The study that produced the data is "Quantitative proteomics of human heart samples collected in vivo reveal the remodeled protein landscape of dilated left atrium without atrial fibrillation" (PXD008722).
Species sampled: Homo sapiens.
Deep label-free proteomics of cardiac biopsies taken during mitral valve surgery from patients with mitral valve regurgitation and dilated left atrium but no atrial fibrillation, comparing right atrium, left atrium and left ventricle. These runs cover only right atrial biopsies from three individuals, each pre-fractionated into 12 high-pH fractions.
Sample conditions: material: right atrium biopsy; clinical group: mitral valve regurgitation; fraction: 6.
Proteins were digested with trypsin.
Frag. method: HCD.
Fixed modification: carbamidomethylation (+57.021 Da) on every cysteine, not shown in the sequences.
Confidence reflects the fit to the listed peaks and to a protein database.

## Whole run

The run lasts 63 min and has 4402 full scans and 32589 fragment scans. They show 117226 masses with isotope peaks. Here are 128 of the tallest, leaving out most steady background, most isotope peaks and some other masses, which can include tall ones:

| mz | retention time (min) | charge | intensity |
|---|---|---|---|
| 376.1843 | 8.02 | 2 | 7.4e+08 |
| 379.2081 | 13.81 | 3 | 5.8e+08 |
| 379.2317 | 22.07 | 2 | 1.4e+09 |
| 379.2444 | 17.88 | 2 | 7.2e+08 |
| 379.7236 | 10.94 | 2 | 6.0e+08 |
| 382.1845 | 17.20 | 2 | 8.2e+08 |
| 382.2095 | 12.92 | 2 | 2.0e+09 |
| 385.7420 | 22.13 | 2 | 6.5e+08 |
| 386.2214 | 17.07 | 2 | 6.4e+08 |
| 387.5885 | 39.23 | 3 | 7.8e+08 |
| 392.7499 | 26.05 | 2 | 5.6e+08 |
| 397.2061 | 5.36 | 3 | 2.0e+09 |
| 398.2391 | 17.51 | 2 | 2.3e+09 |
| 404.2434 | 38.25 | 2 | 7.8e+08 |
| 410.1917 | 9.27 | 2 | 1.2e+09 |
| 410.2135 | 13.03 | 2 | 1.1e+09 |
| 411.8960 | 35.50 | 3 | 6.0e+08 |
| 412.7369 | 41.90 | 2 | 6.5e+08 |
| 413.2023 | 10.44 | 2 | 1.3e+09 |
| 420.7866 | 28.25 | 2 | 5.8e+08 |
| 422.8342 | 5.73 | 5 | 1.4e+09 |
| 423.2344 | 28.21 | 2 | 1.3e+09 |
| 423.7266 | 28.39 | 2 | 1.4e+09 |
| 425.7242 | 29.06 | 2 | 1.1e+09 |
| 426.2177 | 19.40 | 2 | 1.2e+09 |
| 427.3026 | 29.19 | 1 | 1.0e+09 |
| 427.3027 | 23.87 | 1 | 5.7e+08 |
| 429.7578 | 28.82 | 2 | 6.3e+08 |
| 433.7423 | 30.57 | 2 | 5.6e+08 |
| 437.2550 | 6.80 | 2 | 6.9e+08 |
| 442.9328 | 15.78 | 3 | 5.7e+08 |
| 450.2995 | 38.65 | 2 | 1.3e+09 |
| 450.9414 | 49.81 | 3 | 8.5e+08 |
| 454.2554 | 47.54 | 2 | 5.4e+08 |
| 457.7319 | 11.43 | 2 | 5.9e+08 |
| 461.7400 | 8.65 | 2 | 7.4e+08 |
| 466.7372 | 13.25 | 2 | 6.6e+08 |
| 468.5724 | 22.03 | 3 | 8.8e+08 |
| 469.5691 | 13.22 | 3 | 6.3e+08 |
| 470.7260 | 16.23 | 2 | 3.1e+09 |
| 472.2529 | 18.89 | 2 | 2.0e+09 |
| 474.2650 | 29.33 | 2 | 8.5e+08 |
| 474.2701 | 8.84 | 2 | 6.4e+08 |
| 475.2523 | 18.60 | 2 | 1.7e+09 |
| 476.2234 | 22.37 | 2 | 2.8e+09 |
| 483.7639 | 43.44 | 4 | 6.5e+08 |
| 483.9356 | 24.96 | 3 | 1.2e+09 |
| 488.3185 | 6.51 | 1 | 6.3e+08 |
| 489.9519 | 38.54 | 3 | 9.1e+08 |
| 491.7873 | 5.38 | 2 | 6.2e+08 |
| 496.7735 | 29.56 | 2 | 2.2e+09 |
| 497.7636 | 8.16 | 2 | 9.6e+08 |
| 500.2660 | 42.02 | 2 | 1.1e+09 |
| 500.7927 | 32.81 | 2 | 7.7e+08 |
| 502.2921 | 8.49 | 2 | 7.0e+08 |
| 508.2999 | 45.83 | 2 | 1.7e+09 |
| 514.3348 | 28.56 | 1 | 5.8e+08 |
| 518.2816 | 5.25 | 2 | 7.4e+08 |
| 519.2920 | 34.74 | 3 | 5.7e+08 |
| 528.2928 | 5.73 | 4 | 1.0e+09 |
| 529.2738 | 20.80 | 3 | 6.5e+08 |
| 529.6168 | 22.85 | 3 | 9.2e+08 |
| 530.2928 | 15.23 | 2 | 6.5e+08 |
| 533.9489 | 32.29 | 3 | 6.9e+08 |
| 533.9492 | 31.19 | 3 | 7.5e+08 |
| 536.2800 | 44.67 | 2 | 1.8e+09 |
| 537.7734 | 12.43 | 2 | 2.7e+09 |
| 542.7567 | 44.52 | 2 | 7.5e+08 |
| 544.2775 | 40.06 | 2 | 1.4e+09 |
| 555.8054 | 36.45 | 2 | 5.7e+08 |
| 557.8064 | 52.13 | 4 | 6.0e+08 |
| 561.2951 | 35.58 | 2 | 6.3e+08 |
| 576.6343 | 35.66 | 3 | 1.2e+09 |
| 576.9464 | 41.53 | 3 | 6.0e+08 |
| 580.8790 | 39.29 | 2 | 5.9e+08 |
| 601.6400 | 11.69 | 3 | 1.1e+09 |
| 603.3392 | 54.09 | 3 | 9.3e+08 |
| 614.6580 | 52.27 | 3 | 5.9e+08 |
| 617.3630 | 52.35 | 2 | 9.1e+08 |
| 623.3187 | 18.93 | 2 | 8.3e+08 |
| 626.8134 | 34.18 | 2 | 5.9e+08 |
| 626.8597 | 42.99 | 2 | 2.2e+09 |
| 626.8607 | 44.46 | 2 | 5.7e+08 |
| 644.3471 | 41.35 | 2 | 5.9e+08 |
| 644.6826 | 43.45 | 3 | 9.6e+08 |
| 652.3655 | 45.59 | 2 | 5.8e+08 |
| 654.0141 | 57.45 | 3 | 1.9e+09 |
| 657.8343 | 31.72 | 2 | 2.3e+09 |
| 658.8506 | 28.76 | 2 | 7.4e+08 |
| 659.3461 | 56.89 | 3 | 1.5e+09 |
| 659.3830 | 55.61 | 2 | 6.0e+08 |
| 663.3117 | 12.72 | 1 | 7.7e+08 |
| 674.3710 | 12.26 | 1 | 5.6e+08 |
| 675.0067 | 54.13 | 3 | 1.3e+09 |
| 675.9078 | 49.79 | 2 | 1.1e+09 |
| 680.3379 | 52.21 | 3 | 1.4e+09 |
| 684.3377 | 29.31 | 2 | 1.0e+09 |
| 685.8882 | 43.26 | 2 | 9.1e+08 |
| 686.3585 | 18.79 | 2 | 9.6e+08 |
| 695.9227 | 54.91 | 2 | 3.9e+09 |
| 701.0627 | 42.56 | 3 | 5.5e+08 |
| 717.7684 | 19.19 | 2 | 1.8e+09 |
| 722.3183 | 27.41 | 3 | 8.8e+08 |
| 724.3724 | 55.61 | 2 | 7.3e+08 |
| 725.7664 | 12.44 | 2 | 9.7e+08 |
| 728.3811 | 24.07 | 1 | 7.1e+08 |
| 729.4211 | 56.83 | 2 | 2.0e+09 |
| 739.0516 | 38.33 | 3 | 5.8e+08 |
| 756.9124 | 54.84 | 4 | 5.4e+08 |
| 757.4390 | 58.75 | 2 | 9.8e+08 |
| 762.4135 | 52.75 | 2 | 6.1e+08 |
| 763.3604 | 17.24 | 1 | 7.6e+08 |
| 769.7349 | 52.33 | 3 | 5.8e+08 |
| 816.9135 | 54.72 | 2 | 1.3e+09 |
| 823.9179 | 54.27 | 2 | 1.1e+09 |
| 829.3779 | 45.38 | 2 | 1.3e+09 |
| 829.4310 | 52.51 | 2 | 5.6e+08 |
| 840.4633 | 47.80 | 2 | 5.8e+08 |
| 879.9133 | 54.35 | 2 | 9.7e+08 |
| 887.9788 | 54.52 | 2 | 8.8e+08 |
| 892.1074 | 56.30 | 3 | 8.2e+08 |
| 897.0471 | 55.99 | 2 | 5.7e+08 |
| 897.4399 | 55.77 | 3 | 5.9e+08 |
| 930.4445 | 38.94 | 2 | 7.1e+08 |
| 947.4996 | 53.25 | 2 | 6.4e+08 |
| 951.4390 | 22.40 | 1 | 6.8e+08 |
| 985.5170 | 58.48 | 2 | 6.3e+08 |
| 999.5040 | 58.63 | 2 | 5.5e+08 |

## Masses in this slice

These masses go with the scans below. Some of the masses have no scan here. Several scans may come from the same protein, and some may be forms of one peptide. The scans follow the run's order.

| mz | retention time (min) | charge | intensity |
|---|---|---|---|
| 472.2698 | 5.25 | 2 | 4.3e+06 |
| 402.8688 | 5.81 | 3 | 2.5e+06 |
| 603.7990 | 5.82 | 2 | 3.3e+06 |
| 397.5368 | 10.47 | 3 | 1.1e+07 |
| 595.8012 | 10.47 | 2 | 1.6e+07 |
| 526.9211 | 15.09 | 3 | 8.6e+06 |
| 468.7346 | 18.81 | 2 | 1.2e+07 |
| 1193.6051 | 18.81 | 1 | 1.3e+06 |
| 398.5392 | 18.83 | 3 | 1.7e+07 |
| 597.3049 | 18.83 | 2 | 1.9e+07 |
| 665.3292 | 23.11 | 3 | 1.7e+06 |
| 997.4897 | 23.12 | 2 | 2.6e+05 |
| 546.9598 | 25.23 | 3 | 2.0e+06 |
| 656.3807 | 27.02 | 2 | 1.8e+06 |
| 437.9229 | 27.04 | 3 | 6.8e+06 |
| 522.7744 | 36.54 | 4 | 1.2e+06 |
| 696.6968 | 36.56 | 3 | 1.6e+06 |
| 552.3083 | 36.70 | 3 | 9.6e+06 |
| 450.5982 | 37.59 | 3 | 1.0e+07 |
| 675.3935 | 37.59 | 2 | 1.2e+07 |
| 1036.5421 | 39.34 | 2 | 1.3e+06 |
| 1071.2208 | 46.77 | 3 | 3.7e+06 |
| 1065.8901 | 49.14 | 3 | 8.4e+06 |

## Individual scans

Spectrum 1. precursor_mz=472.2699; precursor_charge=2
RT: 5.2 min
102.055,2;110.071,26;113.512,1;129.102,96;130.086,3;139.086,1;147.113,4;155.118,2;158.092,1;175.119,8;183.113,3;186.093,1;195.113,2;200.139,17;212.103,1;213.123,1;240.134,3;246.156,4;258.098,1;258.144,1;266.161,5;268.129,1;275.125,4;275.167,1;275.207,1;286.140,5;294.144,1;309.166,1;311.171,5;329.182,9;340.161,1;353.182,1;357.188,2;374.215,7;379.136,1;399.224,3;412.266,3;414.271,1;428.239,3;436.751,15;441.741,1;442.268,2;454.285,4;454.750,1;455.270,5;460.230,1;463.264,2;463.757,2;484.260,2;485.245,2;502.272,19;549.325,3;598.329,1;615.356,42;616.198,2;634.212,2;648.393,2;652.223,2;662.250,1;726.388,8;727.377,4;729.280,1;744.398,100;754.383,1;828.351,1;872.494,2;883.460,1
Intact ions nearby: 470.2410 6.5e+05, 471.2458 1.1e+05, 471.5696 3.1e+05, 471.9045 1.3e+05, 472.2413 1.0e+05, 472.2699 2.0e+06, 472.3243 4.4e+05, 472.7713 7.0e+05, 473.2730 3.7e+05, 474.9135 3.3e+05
Match: AKELQQAR
Est. probability: 99%
Other candidates: n/a
Protein: Coatomer subunit delta (ARCN1, P48444)
Labelled peaks: [(744.398, "y6"), (615.356, "y5"), (502.272, "y4"), (200.139, "b2"), (436.751, "y7²⁺"), (329.182, "b3"), (726.388, "y6-H2O"), (175.119, "y1"), (374.215, "y3"), (311.171, "b3-H2O"), (727.377, "y6-NH3"), (246.156, "y2"), (183.113, "b2-NH3"), (428.239, "y7-NH3²⁺"), (240.134, "int KE-H2O"), (485.245, "y4-NH3"), (102.055, "imm. E"), (872.494, "y7"), (357.188, "y3-NH3"), (484.260, "y4-H2O"), (442.268, "b4"), (463.264, "parent-H2O²⁺"), (463.757, "parent-NH3²⁺"), (598.329, "y5-NH3"), (158.092, "y1-NH3"), (414.271, "a4"), (213.123, "b4-NH3²⁺"), (258.144, "int KE")]

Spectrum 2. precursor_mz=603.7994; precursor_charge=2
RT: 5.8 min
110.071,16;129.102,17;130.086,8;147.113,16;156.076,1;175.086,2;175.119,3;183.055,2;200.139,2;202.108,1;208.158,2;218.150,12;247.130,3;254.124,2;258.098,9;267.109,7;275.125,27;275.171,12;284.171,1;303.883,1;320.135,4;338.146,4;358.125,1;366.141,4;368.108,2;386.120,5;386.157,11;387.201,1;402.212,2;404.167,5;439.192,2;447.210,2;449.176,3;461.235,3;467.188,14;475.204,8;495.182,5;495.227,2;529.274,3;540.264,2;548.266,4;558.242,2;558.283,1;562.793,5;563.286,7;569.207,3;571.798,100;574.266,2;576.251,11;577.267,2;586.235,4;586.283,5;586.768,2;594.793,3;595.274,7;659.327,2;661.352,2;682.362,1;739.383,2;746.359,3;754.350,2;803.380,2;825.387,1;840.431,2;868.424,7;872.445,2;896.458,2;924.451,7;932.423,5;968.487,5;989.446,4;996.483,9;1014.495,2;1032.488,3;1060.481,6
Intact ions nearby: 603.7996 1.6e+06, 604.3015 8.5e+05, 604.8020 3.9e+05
Match: NRM[Oxidation]QLSGEGAK
Est. probability: 99%
Other candidates: n/a
Protein: Mitochondrial 2-oxoglutarate/malate carrier protein (SLC25A11, Q02978)
Labelled peaks: [(571.798, "parent-CH4SO²⁺"), (129.102, "y1-H2O"), (147.113, "y1"), (218.150, "y2"), (275.171, "y3"), (996.483, "b10-CH4SO"), (130.086, "y1-NH3"), (868.424, "b8-CH4SO"), (1060.481, "b10"), (932.423, "b8"), (989.446, "b9"), (548.266, "y6"), (461.235, "y5"), (594.793, "parent-H2O²⁺"), (1032.488, "a10"), (746.359, "b6"), (659.327, "b5"), (872.445, "y9-CH4SO"), (661.352, "y7"), (254.124, "b2-NH3"), (803.380, "b7"), (200.139, "y2-H2O"), (739.383, "b7-CH4SO"), (495.227, "b9²⁺"), (682.362, "b6-CH4SO")]

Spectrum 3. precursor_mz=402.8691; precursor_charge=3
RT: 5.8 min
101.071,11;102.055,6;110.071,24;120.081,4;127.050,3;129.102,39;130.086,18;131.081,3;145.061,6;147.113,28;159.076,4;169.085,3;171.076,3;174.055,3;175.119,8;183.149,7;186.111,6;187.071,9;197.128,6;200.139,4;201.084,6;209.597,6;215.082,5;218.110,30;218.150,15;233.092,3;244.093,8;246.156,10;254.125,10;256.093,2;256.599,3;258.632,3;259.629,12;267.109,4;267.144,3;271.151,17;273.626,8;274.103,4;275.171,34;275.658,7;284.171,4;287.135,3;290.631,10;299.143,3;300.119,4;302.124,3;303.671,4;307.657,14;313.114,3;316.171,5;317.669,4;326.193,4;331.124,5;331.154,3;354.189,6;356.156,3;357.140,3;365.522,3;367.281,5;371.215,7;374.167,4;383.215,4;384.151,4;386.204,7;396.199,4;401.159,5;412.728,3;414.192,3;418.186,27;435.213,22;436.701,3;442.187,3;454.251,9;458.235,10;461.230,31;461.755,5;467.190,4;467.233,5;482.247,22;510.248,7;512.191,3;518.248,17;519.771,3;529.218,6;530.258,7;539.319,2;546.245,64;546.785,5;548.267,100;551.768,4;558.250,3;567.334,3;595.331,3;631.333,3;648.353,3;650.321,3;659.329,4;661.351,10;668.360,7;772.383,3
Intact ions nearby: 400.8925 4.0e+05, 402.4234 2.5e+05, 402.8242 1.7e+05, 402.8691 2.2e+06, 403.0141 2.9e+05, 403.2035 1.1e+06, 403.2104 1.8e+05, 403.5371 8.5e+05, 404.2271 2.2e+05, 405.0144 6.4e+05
Same neutral mass as scan 2, at another charge and at about the same time. The peaks in common include scan 2's b5, y1, y2, y3, y5, y6 and y7.
Match: NRM[Oxidation]QLSGEGAK
Est. probability: 99%
Other candidates: n/a
Protein: Mitochondrial 2-oxoglutarate/malate carrier protein (SLC25A11, Q02978)
Labelled peaks: [(548.267, "y6"), (546.245, "b4"), (129.102, "y1-H2O"), (275.171, "y3"), (461.230, "y5"), (147.113, "y1"), (418.186, "b3"), (482.247, "b4-CH4SO"), (130.086, "y1-NH3"), (271.151, "b2"), (518.248, "a4"), (218.150, "y2"), (101.071, "imm. Q"), (254.125, "b2-NH3"), (661.351, "y7"), (187.071, "int GE"), (273.626, "b4²⁺"), (244.093, "int GEG"), (386.204, "y4-H2O"), (530.258, "y6-H2O"), (209.597, "b3²⁺"), (145.061, "int SG"), (354.189, "b3-CH4SO"), (102.055, "imm. E"), (201.084, "b3-NH3²⁺"), (529.218, "b4-NH3"), (331.124, "int SGEG"), (401.159, "b3-NH3"), (200.139, "y2-H2O"), (659.329, "b5"), (274.103, "int SGE"), (159.076, "int GE-CO"), (631.333, "a5"), (127.050, "int SG-H2O"), (772.383, "y8-NH3"), (595.331, "b5-CH4SO"), (256.093, "int SGE-H2O")]

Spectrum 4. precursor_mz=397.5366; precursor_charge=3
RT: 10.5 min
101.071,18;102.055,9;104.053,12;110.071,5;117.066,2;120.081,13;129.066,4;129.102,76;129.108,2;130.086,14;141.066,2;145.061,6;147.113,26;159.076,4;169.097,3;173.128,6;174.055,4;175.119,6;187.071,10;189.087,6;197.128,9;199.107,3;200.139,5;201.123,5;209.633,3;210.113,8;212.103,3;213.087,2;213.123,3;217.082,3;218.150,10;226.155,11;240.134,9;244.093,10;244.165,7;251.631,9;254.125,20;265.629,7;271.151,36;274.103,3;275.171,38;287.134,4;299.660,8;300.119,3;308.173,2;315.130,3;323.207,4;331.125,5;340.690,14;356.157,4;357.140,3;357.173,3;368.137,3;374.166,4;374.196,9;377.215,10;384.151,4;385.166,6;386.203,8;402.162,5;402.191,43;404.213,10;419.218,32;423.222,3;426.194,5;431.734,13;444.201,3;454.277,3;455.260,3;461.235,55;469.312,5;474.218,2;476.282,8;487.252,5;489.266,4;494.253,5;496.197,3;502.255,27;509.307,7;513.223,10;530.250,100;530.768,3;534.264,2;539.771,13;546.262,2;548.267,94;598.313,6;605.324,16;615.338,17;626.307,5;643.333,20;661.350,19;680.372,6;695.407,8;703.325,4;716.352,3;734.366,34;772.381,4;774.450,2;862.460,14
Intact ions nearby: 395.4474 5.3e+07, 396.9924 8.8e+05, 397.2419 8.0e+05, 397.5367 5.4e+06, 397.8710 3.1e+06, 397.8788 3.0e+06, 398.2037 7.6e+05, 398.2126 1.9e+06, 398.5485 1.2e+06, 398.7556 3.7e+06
Compared with scan 2, this peptide measures about 16.00 Da lighter. The peaks in common include that scan's y1, y2, y3, y5, y6 and y7. Shifted by that mass: that scan's b5 to 643.333.
Match: NRMQLSGEGAK
Est. probability: 99%
Other candidates: n/a
Protein: Mitochondrial 2-oxoglutarate/malate carrier protein (SLC25A11, Q02978)
Labelled peaks: [(530.250, "b4"), (548.267, "y6"), (129.102, "y1-H2O"), (461.235, "y5"), (402.191, "b3"), (275.171, "y3"), (271.151, "b2"), (502.255, "a4"), (147.113, "y1"), (254.125, "b2-NH3"), (643.333, "b5"), (661.350, "y7"), (101.071, "imm. Q"), (615.338, "a5"), (130.086, "y1-NH3"), (104.053, "imm. M"), (187.071, "int GE"), (513.223, "b4-NH3"), (244.093, "int GEG"), (218.150, "y2"), (404.213, "y4"), (374.196, "a3"), (102.055, "imm. E"), (386.203, "y4-H2O"), (265.629, "b4²⁺"), (385.166, "b3-NH3"), (145.061, "int SG"), (200.139, "y2-H2O"), (201.123, "y2-NH3"), (331.125, "int SGEG"), (626.307, "b5-NH3"), (772.381, "y8-NH3"), (129.066, "int GA"), (159.076, "int GE-CO"), (274.103, "int SGE"), (315.130, "int GEGA"), (357.173, "b6-NH3²⁺"), (117.066, "int SG-CO")]
Likely co-fragmented peptide: ISEKEEVTTR, 3+, precursor 397.88. Ions: y1 175.119, y3 377.215, y4 476.282, y5 605.324, y6 734.366, y7 862.460

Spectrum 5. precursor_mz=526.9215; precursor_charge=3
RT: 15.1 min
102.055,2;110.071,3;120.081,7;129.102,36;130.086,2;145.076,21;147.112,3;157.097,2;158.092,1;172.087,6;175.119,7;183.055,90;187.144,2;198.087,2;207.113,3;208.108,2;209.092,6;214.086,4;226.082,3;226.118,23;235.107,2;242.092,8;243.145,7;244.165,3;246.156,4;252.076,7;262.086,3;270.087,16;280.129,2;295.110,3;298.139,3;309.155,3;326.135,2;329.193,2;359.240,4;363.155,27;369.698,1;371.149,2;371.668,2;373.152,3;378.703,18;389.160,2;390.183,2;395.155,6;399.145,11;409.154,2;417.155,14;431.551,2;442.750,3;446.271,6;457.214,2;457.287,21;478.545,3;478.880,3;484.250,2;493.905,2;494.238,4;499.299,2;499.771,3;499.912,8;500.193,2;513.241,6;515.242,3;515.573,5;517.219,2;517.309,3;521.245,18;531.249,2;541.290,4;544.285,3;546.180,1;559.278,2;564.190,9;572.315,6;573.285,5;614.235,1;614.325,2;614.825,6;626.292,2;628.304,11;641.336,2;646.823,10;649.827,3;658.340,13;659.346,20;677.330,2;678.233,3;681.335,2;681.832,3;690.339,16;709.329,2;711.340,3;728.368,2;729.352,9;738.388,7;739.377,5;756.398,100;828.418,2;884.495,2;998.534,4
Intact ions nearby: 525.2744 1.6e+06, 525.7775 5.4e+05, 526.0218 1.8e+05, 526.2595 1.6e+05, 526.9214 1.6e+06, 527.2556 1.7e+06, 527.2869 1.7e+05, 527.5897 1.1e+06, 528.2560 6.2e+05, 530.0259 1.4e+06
Match: no peptide assigned

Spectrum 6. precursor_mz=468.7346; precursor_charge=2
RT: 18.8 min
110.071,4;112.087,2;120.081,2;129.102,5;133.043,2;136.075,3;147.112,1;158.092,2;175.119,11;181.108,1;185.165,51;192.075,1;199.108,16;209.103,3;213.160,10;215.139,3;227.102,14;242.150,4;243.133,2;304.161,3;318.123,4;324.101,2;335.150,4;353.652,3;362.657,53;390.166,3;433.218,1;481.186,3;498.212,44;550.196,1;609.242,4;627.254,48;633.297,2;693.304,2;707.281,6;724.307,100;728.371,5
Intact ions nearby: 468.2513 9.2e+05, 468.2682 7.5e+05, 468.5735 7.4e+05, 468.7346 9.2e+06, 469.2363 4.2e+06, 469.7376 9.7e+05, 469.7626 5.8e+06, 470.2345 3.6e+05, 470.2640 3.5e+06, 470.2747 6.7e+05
Match: VIPEYCR
Est. probability: 99%
Other candidates: n/a
Protein: Coatomer subunit delta (ARCN1, P48444)
Labelled peaks: [(724.307, "y5"), (362.657, "y5²⁺"), (185.165, "a2"), (627.254, "y4"), (498.212, "y3"), (199.108, "int PE-CO"), (227.102, "int PE"), (175.119, "y1"), (213.160, "b2"), (707.281, "y5-NH3"), (335.150, "y2"), (318.123, "y2-NH3"), (609.242, "y4-H2O"), (481.186, "y3-NH3"), (136.075, "imm. Y"), (353.652, "y5-H2O²⁺"), (390.166, "int PEY"), (158.092, "y1-NH3"), (324.101, "int YC"), (133.043, "imm. C(cam)"), (112.087, "imm. R-NH3"), (550.196, "int PEYC")]

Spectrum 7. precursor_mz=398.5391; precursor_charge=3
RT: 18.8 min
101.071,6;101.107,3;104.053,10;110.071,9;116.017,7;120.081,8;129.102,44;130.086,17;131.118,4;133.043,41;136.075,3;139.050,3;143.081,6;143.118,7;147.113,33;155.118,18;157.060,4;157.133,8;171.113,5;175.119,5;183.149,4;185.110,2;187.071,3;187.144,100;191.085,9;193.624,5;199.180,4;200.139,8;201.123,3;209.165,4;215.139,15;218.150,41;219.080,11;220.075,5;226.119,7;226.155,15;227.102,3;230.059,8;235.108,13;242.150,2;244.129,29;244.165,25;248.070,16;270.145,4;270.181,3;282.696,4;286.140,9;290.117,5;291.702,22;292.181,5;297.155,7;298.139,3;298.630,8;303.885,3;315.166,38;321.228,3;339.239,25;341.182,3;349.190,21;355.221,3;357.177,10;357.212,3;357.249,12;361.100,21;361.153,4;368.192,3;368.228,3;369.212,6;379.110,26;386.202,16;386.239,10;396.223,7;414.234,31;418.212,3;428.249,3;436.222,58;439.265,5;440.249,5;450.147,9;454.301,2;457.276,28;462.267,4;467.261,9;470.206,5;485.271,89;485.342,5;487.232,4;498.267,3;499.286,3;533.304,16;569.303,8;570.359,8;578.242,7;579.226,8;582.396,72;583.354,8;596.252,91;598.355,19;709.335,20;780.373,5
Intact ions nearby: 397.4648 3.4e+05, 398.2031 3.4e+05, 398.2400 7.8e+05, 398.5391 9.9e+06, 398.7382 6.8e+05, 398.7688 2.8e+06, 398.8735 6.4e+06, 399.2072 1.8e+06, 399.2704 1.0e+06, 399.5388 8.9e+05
Match: KDAVALCSMAK
Est. probability: 99%
Other candidates: n/a
Protein: Isobutyryl-CoA dehydrogenase, mitochondrial (ACAD8, Q9UKU7)
Labelled peaks: [(596.252, "y5"), (485.271, "b5"), (436.222, "y4"), (129.102, "y1-H2O"), (133.043, "imm. C(cam)"), (218.150, "y2"), (315.166, "b3"), (147.113, "y1"), (414.234, "b4"), (244.129, "b2"), (457.276, "a5"), (379.110, "int CSM"), (361.100, "int CSM-H2O"), (349.190, "y3"), (709.335, "y6"), (598.355, "b6"), (130.086, "y1-NH3"), (248.070, "int CS"), (219.080, "int SM"), (386.239, "a4"), (104.053, "imm. M"), (357.177, "int DAVA"), (191.085, "int SM-CO"), (286.140, "int DAV"), (450.147, "int CSMA"), (467.261, "b5-H2O"), (200.139, "y2-H2O"), (298.630, "y5²⁺"), (230.059, "int CS-H2O"), (570.359, "a6"), (579.226, "y5-NH3"), (226.119, "b2-H2O"), (143.118, "int AV-CO"), (297.155, "b3-H2O"), (578.242, "y5-H2O"), (396.223, "b4-H2O"), (290.117, "y5-NH3²⁺"), (220.075, "int CS-CO"), (780.373, "y7"), (171.113, "int AV"), (361.153, "int LCS"), (187.071, "int DA"), (298.139, "b3-NH3"), (201.123, "y2-NH3"), (101.107, "a1"), (418.212, "y4-H2O"), (227.102, "b2-NH3"), (242.150, "int AVA")]

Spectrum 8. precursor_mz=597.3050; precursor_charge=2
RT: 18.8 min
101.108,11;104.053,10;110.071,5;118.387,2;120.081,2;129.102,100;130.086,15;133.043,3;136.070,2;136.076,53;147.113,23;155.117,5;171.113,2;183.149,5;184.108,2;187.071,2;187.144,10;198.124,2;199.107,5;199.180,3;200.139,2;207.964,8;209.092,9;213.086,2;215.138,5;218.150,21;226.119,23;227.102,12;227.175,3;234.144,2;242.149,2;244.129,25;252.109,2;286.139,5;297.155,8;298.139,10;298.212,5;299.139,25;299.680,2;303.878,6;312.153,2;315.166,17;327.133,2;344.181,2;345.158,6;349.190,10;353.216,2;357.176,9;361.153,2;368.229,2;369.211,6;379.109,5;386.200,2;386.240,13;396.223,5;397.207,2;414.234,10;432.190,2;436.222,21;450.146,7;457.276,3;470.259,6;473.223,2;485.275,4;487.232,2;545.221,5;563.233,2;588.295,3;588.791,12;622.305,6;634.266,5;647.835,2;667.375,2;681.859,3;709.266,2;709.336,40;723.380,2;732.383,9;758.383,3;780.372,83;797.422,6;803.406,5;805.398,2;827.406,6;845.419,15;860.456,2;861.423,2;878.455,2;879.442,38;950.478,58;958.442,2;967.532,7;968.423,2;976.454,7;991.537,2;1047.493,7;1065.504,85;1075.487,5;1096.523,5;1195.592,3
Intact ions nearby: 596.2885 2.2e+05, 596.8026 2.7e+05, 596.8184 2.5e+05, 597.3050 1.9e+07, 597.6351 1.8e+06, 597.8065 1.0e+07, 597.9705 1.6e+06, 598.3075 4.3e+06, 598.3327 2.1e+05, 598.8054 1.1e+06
The same neutral mass as scan 7, at another charge and at about the same time. The peaks in common include that scan's b4, b5, y1, y2, y3, y4, y6 and y7.
Match: KDAVALCSMAK
Est. probability: 99%
Other candidates: n/a
Protein: Isobutyryl-CoA dehydrogenase, mitochondrial (ACAD8, Q9UKU7)
Labelled peaks: [(129.102, "y1-H2O"), (1065.504, "y10"), (780.372, "y7"), (950.478, "y9"), (709.336, "y6"), (879.442, "y8"), (244.129, "b2"), (226.119, "b2-H2O"), (147.113, "y1"), (218.150, "y2"), (436.222, "y4"), (315.166, "b3"), (845.419, "b8"), (130.086, "y1-NH3"), (386.240, "a4"), (227.102, "b2-NH3"), (588.791, "parent-NH3²⁺"), (101.108, "a1"), (104.053, "imm. M"), (298.139, "b3-NH3"), (349.190, "y3"), (414.234, "b4"), (357.176, "int DAVA"), (297.155, "b3-H2O"), (450.146, "int CSMA"), (976.454, "b9"), (1047.493, "b10"), (345.158, "int ALC"), (827.406, "b8-H2O"), (396.223, "b4-H2O"), (286.139, "int DAV"), (379.109, "int CSM"), (485.275, "b5"), (457.276, "a5"), (588.295, "parent-H2O²⁺"), (133.043, "imm. C(cam)"), (758.383, "b7"), (432.190, "int ALCS"), (861.423, "y8-H2O"), (200.139, "y2-H2O"), (299.680, "b6²⁺"), (361.153, "int LCS"), (397.207, "b4-NH3"), (958.442, "b9-H2O"), (171.113, "int AV"), (187.071, "int DA"), (242.149, "int AVA")]

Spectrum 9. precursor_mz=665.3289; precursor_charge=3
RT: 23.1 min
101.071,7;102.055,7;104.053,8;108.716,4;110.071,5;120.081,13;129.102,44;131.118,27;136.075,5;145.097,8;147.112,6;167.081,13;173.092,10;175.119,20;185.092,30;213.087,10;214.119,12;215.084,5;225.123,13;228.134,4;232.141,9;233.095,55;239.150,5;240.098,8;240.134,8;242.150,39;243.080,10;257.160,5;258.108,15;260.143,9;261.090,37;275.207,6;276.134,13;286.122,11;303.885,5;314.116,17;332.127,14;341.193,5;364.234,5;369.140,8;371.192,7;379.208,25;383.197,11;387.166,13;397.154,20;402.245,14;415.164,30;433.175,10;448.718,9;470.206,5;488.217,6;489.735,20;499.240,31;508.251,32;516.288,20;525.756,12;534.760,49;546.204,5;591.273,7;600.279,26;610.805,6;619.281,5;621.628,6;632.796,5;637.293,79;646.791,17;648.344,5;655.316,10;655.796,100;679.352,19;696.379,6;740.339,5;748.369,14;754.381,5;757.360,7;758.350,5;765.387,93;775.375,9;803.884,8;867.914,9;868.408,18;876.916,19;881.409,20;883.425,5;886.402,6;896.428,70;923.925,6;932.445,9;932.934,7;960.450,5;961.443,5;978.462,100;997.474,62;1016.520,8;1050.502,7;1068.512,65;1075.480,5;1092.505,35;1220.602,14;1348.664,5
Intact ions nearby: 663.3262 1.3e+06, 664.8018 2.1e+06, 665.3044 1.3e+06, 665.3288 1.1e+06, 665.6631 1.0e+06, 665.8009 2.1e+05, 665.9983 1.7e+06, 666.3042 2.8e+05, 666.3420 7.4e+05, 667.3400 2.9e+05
Match: IQEQFQKNPDSYNGAVR
Est. probability: 99%
Other candidates: n/a
Protein: NudC domain-containing protein 3 (NUDCD3, Q8IVD9)
Labelled peaks: [(978.462, "y9"), (242.150, "b2"), (1092.505, "y10"), (175.119, "y1"), (489.735, "y9²⁺"), (516.288, "y5"), (881.409, "y8"), (679.352, "y6"), (876.916, "y15²⁺"), (868.408, "y15-NH3²⁺"), (1220.602, "y11"), (402.245, "y4"), (748.369, "y13²⁺"), (225.123, "b2-NH3"), (120.081, "imm. F"), (867.914, "y15-H2O²⁺"), (1016.520, "b8"), (803.884, "y14-NH3²⁺"), (102.055, "imm. E"), (371.192, "b3"), (101.071, "imm. Q"), (610.805, "y11²⁺"), (961.443, "y9-NH3"), (257.160, "y2-NH3"), (136.075, "imm. Y"), (1075.480, "y10-NH3"), (1348.664, "y12"), (960.450, "y9-H2O"), (228.134, "int GAV")]
Likely co-fragmented peptide: EMATMKEEFGR, 2+, precursor 664.80. Ions: y2 232.141, b2 261.090, b3 332.127, y3 379.208, b4 433.175, y4 508.251, y5 637.293, y6 765.387, y7 896.428, y8 997.474, y9 1068.512

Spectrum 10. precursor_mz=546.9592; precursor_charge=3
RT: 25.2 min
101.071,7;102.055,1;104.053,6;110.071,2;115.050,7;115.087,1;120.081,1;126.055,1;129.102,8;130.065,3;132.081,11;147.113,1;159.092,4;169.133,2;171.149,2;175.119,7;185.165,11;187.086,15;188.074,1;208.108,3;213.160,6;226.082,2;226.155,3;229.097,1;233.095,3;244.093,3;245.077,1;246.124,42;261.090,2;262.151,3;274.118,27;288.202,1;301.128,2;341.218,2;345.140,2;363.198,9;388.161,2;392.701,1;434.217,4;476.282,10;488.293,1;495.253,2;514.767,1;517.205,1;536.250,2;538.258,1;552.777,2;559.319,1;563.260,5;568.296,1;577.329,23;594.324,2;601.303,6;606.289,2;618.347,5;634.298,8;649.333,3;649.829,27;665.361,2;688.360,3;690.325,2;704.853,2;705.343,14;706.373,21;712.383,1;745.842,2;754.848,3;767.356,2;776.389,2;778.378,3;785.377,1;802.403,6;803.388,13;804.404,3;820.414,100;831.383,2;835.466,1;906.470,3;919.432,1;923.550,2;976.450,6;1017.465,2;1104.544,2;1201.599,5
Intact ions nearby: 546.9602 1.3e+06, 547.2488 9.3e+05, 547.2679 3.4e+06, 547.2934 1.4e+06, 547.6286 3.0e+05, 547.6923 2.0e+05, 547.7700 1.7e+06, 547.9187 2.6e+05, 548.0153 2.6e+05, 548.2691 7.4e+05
Match: VLQPPKGDVAAECVR
Est. probability: 99%
Other candidates: n/a
Protein: Catechol O-methyltransferase domain-containing protein 1 (COMTD1, Q86VU5)
Labelled peaks: [(649.829, "y12²⁺"), (185.165, "a2"), (634.298, "y5"), (175.119, "y1"), (101.071, "imm. Q"), (976.450, "y9"), (601.303, "y11²⁺"), (213.160, "b2"), (563.260, "y4"), (1201.599, "y11"), (434.217, "y3"), (804.404, "y7"), (704.853, "y13-H2O²⁺"), (1104.544, "y10"), (594.324, "b12-H2O²⁺"), (552.777, "y10²⁺"), (341.218, "b3"), (495.253, "int PPKGD"), (102.055, "imm. E"), (835.466, "b8"), (919.432, "y8")]

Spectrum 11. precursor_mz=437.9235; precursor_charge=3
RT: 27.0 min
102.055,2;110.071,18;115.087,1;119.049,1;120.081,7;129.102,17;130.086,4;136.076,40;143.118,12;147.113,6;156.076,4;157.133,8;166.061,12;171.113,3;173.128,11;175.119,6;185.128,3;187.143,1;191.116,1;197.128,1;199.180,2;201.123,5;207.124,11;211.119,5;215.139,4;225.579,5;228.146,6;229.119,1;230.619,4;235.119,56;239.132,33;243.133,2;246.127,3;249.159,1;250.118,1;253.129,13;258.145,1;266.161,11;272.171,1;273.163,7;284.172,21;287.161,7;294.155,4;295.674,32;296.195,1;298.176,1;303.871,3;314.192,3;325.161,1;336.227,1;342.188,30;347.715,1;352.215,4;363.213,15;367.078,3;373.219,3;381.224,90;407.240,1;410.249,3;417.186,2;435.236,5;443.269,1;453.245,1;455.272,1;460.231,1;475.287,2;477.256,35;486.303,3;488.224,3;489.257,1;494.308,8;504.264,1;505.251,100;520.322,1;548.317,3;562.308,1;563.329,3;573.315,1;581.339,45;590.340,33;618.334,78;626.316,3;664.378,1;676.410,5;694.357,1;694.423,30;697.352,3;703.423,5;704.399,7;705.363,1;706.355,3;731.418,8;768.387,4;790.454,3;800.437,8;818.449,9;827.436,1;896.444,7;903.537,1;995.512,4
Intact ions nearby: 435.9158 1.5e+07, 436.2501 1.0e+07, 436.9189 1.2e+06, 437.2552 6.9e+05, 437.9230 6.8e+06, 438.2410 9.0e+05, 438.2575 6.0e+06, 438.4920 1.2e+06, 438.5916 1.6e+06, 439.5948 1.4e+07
Match: ARNYLLSLPHK
Est. probability: 99%
Other candidates: n/a
Protein: Mitogen-activated protein kinase 1 (MAPK1, P28482)
Labelled peaks: [(505.251, "b4"), (381.224, "y3"), (618.334, "b5"), (235.119, "int PH"), (581.339, "y5"), (136.076, "imm. Y"), (477.256, "a4"), (590.340, "a5"), (694.423, "y6"), (342.188, "b3"), (284.172, "y2"), (110.071, "imm. H"), (129.102, "y1-H2O"), (363.213, "y3-H2O"), (253.129, "b4²⁺"), (207.124, "int PH-CO"), (266.161, "y2-H2O"), (173.128, "int LS-CO"), (818.449, "b7"), (800.437, "b7-H2O"), (731.418, "b6"), (494.308, "y4"), (228.146, "b2"), (147.113, "y1"), (676.410, "y6-H2O"), (435.236, "int SLPH"), (201.123, "int LS"), (703.423, "a6"), (211.119, "b2-NH3"), (130.086, "y1-NH3"), (563.329, "y5-H2O"), (790.454, "a7"), (314.192, "a3"), (488.224, "b4-NH3"), (298.176, "int SLP"), (347.715, "y6²⁺"), (325.161, "b3-NH3"), (191.116, "y3²⁺")]

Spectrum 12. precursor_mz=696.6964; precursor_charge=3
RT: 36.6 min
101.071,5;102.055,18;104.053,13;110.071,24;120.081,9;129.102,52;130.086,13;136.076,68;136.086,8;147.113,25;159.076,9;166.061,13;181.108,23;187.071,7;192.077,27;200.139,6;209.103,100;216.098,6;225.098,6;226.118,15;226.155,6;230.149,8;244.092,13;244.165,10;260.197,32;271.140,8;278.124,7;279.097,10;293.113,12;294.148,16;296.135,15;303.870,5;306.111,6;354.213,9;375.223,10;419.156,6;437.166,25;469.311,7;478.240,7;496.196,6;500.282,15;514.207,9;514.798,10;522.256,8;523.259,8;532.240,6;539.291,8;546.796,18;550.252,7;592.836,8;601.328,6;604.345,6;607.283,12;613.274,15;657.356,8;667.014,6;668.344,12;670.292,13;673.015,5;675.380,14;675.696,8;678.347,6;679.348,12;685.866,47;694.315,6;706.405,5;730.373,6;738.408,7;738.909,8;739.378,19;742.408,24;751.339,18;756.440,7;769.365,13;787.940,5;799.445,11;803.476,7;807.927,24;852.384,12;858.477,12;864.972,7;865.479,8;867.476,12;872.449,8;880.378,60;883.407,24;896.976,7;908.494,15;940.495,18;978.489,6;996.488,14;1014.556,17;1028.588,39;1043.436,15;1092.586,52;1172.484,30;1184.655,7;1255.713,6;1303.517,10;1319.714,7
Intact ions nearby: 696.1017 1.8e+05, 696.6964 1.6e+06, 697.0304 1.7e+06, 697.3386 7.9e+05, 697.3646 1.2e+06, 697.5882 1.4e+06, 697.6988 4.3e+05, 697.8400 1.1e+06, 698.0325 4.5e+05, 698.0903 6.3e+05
Match: AHSSMVGVNLPQKAGGFLM[Oxidation]K
Est. probability: 99%
Other candidates: n/a
Protein: Phosphoglycerate kinase 1 (PGK1, P00558)
Labelled peaks: [(209.103, "b2"), (129.102, "y1-H2O"), (1092.586, "y10"), (1028.588, "y10-CH4SO"), (147.113, "y1"), (110.071, "imm. H"), (883.407, "b9"), (181.108, "a2"), (739.378, "y7"), (546.796, "y10²⁺"), (940.495, "y18²⁺"), (294.148, "y2"), (613.274, "b6"), (908.494, "y18-CH4SO²⁺"), (296.135, "b3"), (675.380, "y7-CH4SO"), (996.488, "b10"), (670.292, "b7"), (769.365, "b8"), (130.086, "y1-NH3"), (104.053, "imm. M"), (668.344, "y6"), (867.476, "y8"), (514.798, "y10-CH4SO²⁺"), (120.081, "imm. F"), (514.207, "b5"), (354.213, "int PQK"), (271.140, "int GVN"), (865.479, "y17-CH4SO²⁺ isotope"), (230.149, "y2-CH4SO"), (539.291, "int PQKAGG"), (738.909, "y14²⁺ isotope"), (738.408, "y14²⁺"), (1319.714, "y12"), (896.976, "y17²⁺"), (278.124, "b3-H2O"), (864.972, "y17-CH4SO²⁺"), (803.476, "y8-CH4SO"), (1255.713, "y12-CH4SO"), (604.345, "y6-CH4SO"), (978.489, "b10-H2O"), (496.196, "b5-H2O"), (730.373, "b15-H2O²⁺"), (306.111, "int SSM"), (706.405, "y14-CH4SO²⁺"), (673.015, "y19³⁺"), (101.071, "imm. Q"), (787.940, "y15²⁺")]

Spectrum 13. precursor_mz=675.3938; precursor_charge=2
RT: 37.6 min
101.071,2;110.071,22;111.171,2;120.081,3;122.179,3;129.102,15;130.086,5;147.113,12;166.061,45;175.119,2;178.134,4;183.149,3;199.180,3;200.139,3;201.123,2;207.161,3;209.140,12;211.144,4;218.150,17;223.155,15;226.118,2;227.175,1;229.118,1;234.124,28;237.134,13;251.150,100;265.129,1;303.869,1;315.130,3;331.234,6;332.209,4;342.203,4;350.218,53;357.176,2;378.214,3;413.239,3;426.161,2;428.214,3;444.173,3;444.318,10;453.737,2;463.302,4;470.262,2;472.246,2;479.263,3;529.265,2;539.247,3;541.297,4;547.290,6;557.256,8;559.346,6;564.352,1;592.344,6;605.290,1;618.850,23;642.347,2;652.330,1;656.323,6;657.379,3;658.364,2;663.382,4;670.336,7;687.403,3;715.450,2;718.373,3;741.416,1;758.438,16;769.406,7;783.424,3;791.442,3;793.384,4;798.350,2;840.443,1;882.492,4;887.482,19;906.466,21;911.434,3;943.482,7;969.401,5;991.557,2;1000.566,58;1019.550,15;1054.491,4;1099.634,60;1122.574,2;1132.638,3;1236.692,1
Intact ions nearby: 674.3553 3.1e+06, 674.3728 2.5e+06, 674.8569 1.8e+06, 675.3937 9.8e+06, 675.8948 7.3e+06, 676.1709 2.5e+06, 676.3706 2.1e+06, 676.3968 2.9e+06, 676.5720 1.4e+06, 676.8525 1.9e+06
Match: IHVLEAQDLIAK
Est. probability: 99%
Other candidates: n/a
Protein: Extended synaptotagmin-1 (ESYT1, Q9BSJ8)
Labelled peaks: [(251.150, "b2"), (1099.634, "y10"), (1000.566, "y9"), (350.218, "b3"), (618.850, "y11²⁺"), (110.071, "imm. H"), (906.466, "b8"), (887.482, "y8"), (218.150, "y2"), (758.438, "y7"), (1019.550, "b9"), (223.155, "a2"), (129.102, "y1-H2O"), (237.134, "int HV"), (209.140, "int HV-CO"), (147.113, "y1"), (444.318, "y4"), (559.346, "y5"), (592.344, "b5"), (331.234, "y3"), (130.086, "y1-NH3"), (463.302, "b4"), (663.382, "b6"), (332.209, "b3-H2O"), (342.203, "int VLE"), (687.403, "y6"), (199.180, "int LI-CO"), (413.239, "int VLEA"), (428.214, "int AQDL"), (444.173, "int EAQD"), (1132.638, "b10"), (315.130, "int AQD"), (200.139, "y2-H2O"), (791.442, "b7"), (479.263, "int HVLE"), (991.557, "a9"), (453.737, "b8²⁺"), (357.176, "int QDL"), (201.123, "y2-NH3"), (101.071, "imm. Q"), (470.262, "int QDLI"), (1236.692, "y11"), (227.175, "int LI"), (564.352, "a5"), (229.118, "int DL"), (741.416, "y7-NH3")]

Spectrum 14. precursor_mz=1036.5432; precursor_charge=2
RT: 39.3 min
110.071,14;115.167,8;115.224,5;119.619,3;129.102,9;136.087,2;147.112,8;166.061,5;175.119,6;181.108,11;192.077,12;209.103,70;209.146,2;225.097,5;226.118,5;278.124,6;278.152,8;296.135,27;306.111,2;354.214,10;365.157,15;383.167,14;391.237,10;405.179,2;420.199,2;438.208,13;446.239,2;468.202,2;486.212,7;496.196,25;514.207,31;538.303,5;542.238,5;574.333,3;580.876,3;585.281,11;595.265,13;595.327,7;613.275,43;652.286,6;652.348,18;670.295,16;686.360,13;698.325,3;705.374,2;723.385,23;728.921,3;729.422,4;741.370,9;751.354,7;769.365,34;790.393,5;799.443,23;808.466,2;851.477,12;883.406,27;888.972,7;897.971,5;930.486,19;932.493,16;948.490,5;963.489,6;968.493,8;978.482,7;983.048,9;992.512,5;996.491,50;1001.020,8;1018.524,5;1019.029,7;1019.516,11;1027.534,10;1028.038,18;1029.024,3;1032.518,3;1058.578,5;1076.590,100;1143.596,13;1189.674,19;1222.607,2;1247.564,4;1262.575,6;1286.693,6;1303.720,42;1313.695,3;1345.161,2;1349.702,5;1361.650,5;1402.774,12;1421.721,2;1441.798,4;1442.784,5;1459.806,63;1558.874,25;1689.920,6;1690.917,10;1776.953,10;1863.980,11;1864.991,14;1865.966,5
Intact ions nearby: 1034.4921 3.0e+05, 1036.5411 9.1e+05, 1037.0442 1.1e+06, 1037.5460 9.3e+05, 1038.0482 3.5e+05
Compared with scan 12, this peptide measures about 16.00 Da lighter. Recurring here: scan 12's b3, b5, b6, b7, b8, b9, b10 and y1. Moved by the same mass: that scan's y2 to 278.152, y6 to 652.348, y7 to 723.385, y8 to 851.477, y10 to 1076.590.
Match: AHSSMVGVNLPQKAGGFLMK
Est. probability: 99%
Other candidates: n/a
Protein: Phosphoglycerate kinase 1 (PGK1, P00558)
Labelled peaks: [(1076.590, "y10"), (209.103, "b2"), (1459.806, "y14"), (996.491, "b10"), (613.275, "b6"), (1303.720, "y12"), (769.365, "b8"), (514.207, "b5"), (883.406, "b9"), (296.135, "b3"), (496.196, "b5-H2O"), (1558.874, "y15"), (723.385, "y7"), (1189.674, "y11"), (1028.038, "parent-H2O²⁺ isotope"), (652.348, "y6"), (932.493, "y18²⁺"), (670.295, "b7"), (365.157, "b4-H2O"), (1864.991, "y18 isotope"), (383.167, "b4"), (110.071, "imm. H"), (595.265, "b6-H2O"), (851.477, "y8"), (1402.774, "y13"), (181.108, "a2"), (585.281, "a6"), (1863.980, "y18"), (1027.534, "parent-H2O²⁺"), (354.214, "int PQK"), (1776.953, "y17"), (391.237, "y3"), (1690.917, "y16 isotope"), (741.370, "a8"), (129.102, "y1-H2O"), (968.493, "a10"), (278.152, "y2"), (147.112, "y1"), (1001.020, "y19²⁺"), (486.212, "a5"), (751.354, "b8-H2O"), (595.327, "y5"), (978.482, "b10-H2O"), (888.972, "y17²⁺"), (278.124, "b3-H2O"), (1689.920, "y16"), (1286.693, "y12-NH3"), (652.286, "b7-H2O"), (963.489, "b19²⁺"), (226.118, "int PQ"), (538.303, "y4"), (225.097, "int HS"), (897.971, "b18²⁺"), (992.512, "y19-NH3²⁺"), (1349.702, "b13"), (1442.784, "y14-NH3"), (405.179, "int SSMV"), (306.111, "int SSM")]

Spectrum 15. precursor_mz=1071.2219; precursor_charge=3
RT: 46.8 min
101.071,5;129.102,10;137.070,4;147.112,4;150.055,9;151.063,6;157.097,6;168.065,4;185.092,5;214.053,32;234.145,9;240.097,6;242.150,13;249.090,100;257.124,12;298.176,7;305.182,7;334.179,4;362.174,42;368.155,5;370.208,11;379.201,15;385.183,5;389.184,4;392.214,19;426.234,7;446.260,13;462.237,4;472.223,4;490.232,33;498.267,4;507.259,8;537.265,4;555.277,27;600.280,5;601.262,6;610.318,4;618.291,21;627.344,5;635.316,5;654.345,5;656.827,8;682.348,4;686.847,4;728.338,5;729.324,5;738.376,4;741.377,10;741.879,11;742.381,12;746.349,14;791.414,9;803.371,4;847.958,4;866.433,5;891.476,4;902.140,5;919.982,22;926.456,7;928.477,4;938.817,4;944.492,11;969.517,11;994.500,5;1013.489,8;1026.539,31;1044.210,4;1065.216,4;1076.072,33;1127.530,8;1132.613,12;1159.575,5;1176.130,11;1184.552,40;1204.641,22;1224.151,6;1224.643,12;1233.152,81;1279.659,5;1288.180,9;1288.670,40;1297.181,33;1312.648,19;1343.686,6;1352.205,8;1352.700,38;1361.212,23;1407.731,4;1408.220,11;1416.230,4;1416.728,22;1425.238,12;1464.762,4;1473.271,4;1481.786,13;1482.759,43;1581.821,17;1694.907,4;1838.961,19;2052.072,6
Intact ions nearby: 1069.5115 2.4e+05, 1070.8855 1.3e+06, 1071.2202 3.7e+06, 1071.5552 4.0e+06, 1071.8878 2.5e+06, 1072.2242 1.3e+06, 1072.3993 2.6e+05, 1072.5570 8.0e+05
Match: TM[Oxidation]IQQQGGSIVNVGSIVGLKGNSGQSVYSASK via the M+1 peak
Est. probability: 99%
Other candidates: n/a
Protein: 3-oxoacyl-[acyl-carrier-protein] reductase (CBR4, Q8N4T8)
Labelled peaks: [(249.090, "b2"), (1233.152, "y26²⁺"), (1482.759, "y15"), (362.174, "b3"), (1184.552, "y12"), (1288.670, "y27-NH3²⁺"), (1352.700, "y28-NH3²⁺"), (1076.072, "y22²⁺"), (1297.181, "y27²⁺"), (490.232, "b4"), (1026.539, "y21²⁺"), (555.277, "y5"), (1361.212, "y28²⁺"), (919.982, "y19²⁺"), (1204.641, "y25²⁺"), (1416.728, "y29-NH3²⁺"), (618.291, "b5"), (392.214, "y4"), (1312.648, "y13"), (1838.961, "y19"), (1581.821, "y16"), (746.349, "b6"), (1481.786, "y30²⁺"), (242.150, "int IQ"), (1224.643, "y26-NH3²⁺"), (1132.613, "y23²⁺"), (1425.238, "y29²⁺"), (257.124, "int QQ"), (742.381, "y15²⁺ isotope"), (1176.130, "y24²⁺"), (370.208, "int IQQ"), (969.517, "y20²⁺"), (741.879, "y15²⁺"), (741.377, "y7"), (129.102, "y1-H2O"), (791.414, "y16²⁺"), (1288.180, "y27-H2O²⁺"), (234.145, "y2"), (1352.205, "y28-H2O²⁺"), (656.827, "y13²⁺"), (1013.489, "y10"), (1127.530, "y11"), (426.234, "b4-CH4SO"), (926.456, "y9"), (305.182, "y3"), (298.176, "b3-CH4SO"), (2052.072, "y21"), (1224.151, "y26-H2O²⁺"), (157.097, "int VG"), (601.262, "b5-NH3"), (654.345, "y6"), (185.092, "b2-CH4SO"), (600.280, "b5-H2O"), (728.338, "b6-H2O"), (385.183, "int QQQ"), (729.324, "b6-NH3"), (1159.575, "b11"), (101.071, "imm. Q"), (1416.230, "y29-H2O²⁺"), (389.184, "int M[Oxidation]IQ"), (803.371, "b7"), (462.237, "a4"), (1694.907, "y17"), (472.223, "b4-H2O"), (1065.216, "parent-NH3³⁺"), (891.476, "y18²⁺"), (1473.271, "y30-NH3²⁺"), (847.958, "y17²⁺"), (147.112, "y1"), (334.179, "a3"), (1407.731, "y14-H2O"), (498.267, "int IQQQ"), (682.348, "b6-CH4SO"), (537.265, "y5-H2O")]

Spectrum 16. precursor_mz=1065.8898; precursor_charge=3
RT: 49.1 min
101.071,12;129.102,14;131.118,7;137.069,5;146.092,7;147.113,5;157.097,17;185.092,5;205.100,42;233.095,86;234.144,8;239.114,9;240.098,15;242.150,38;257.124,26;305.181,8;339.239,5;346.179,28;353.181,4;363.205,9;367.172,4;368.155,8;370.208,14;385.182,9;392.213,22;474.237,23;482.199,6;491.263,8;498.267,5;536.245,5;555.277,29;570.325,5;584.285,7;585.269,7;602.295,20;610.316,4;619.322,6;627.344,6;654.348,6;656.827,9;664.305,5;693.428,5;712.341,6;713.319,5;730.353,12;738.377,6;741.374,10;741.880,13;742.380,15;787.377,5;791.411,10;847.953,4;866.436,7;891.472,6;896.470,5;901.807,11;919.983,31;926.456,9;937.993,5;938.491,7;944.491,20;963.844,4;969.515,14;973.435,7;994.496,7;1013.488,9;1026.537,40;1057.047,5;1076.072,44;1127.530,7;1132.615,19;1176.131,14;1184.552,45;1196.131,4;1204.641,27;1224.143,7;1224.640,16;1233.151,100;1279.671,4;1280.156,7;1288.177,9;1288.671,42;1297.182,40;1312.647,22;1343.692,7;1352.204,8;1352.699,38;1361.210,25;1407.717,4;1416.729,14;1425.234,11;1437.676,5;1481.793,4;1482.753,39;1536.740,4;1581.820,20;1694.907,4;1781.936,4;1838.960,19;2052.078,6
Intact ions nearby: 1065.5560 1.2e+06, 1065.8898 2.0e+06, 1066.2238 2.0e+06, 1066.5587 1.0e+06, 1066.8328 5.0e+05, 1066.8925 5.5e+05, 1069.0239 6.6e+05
Match: TMIQQQGGSIVNVGSIVGLKGNSGQSVYSASK via the M+1 peak
Est. probability: 99%
Other candidates: n/a
Protein: 3-oxoacyl-[acyl-carrier-protein] reductase (CBR4, Q8N4T8)
Labelled peaks: [(1233.151, "y26²⁺"), (233.095, "b2"), (1184.552, "y12"), (1076.072, "y22²⁺"), (205.100, "a2"), (1288.671, "y27-NH3²⁺"), (1026.537, "y21²⁺"), (1297.182, "y27²⁺"), (1482.753, "y15"), (242.150, "int IQ"), (1352.699, "y28-NH3²⁺"), (919.983, "y19²⁺"), (555.277, "y5"), (346.179, "b3"), (1204.641, "y25²⁺"), (257.124, "int QQ"), (1361.210, "y28²⁺"), (474.237, "b4"), (392.213, "y4"), (1312.647, "y13"), (1581.820, "y16"), (602.295, "b5"), (1132.615, "y23²⁺"), (1838.960, "y19"), (157.097, "int VG"), (1224.640, "y26-NH3²⁺"), (742.380, "y15²⁺ isotope"), (129.102, "y1-H2O"), (1416.729, "y29-NH3²⁺"), (1176.131, "y24²⁺"), (370.208, "int IQQ"), (969.515, "y20²⁺"), (741.880, "y15²⁺"), (730.353, "b6"), (101.071, "imm. Q"), (1425.234, "y29²⁺"), (791.411, "y16²⁺"), (741.374, "y7"), (1013.488, "y10"), (385.182, "int QQQ"), (1288.177, "y27-H2O²⁺"), (656.827, "y13²⁺"), (926.456, "y9"), (305.181, "y3"), (1352.204, "y28-H2O²⁺"), (234.144, "y2"), (1224.143, "y26-H2O²⁺"), (1127.530, "y11"), (584.285, "b5-H2O"), (585.269, "b5-NH3"), (891.472, "y18²⁺"), (712.341, "b6-H2O"), (654.348, "y6"), (2052.078, "y21"), (147.113, "y1"), (787.377, "b7"), (498.267, "int IQQQ"), (1694.907, "y17"), (1481.793, "y30²⁺"), (1196.131, "y25-NH3²⁺"), (1781.936, "y18"), (847.953, "y17²⁺"), (1407.717, "y14-H2O")]

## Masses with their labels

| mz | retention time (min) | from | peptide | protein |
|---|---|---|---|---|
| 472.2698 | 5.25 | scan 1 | AKELQQAR | ARCN1 |
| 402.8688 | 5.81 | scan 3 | NRM[Oxidation]QLSGEGAK | SLC25A11 |
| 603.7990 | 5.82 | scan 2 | NRM[Oxidation]QLSGEGAK | SLC25A11 |
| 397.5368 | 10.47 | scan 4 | NRMQLSGEGAK | SLC25A11 |
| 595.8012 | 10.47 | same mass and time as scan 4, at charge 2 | NRMQLSGEGAK | SLC25A11 |
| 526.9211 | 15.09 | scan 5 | not assigned | - |
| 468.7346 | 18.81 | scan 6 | VIPEYCR | ARCN1 |
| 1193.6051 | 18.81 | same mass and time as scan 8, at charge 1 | KDAVALCSMAK | ACAD8 |
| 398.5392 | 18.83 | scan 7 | KDAVALCSMAK | ACAD8 |
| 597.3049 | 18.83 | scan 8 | KDAVALCSMAK | ACAD8 |
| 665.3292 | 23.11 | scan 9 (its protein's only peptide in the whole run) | IQEQFQKNPDSYNGAVR | NUDCD3 (rests on one peptide) |
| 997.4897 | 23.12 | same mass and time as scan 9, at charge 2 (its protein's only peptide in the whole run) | IQEQFQKNPDSYNGAVR | NUDCD3 (rests on one peptide) |
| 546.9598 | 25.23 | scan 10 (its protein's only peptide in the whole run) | VLQPPKGDVAAECVR | COMTD1 (rests on one peptide) |
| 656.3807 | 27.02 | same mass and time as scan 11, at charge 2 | ARNYLLSLPHK | MAPK1 |
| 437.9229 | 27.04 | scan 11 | ARNYLLSLPHK | MAPK1 |
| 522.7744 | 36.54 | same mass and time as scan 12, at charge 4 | AHSSMVGVNLPQKAGGFLM[Oxidation]K | PGK1 |
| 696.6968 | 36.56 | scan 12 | AHSSMVGVNLPQKAGGFLM[Oxidation]K | PGK1 |
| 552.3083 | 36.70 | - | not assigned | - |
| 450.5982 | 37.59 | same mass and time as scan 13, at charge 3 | IHVLEAQDLIAK | ESYT1 |
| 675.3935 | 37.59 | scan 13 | IHVLEAQDLIAK | ESYT1 |
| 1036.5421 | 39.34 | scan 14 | AHSSMVGVNLPQKAGGFLMK | PGK1 |
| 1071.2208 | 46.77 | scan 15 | TM[Oxidation]IQQQGGSIVNVGSIVGLKGNSGQSVYSASK via the M+1 peak | CBR4 |
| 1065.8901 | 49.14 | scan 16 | TMIQQQGGSIVNVGSIVGLKGNSGQSVYSASK via the M+1 peak | CBR4 |

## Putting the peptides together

- Scans 1 and 6: 2 peptides of Coatomer subunit delta (ARCN1, P48444). These scans cover residues 89-95 and 163-170 of its 511 residues.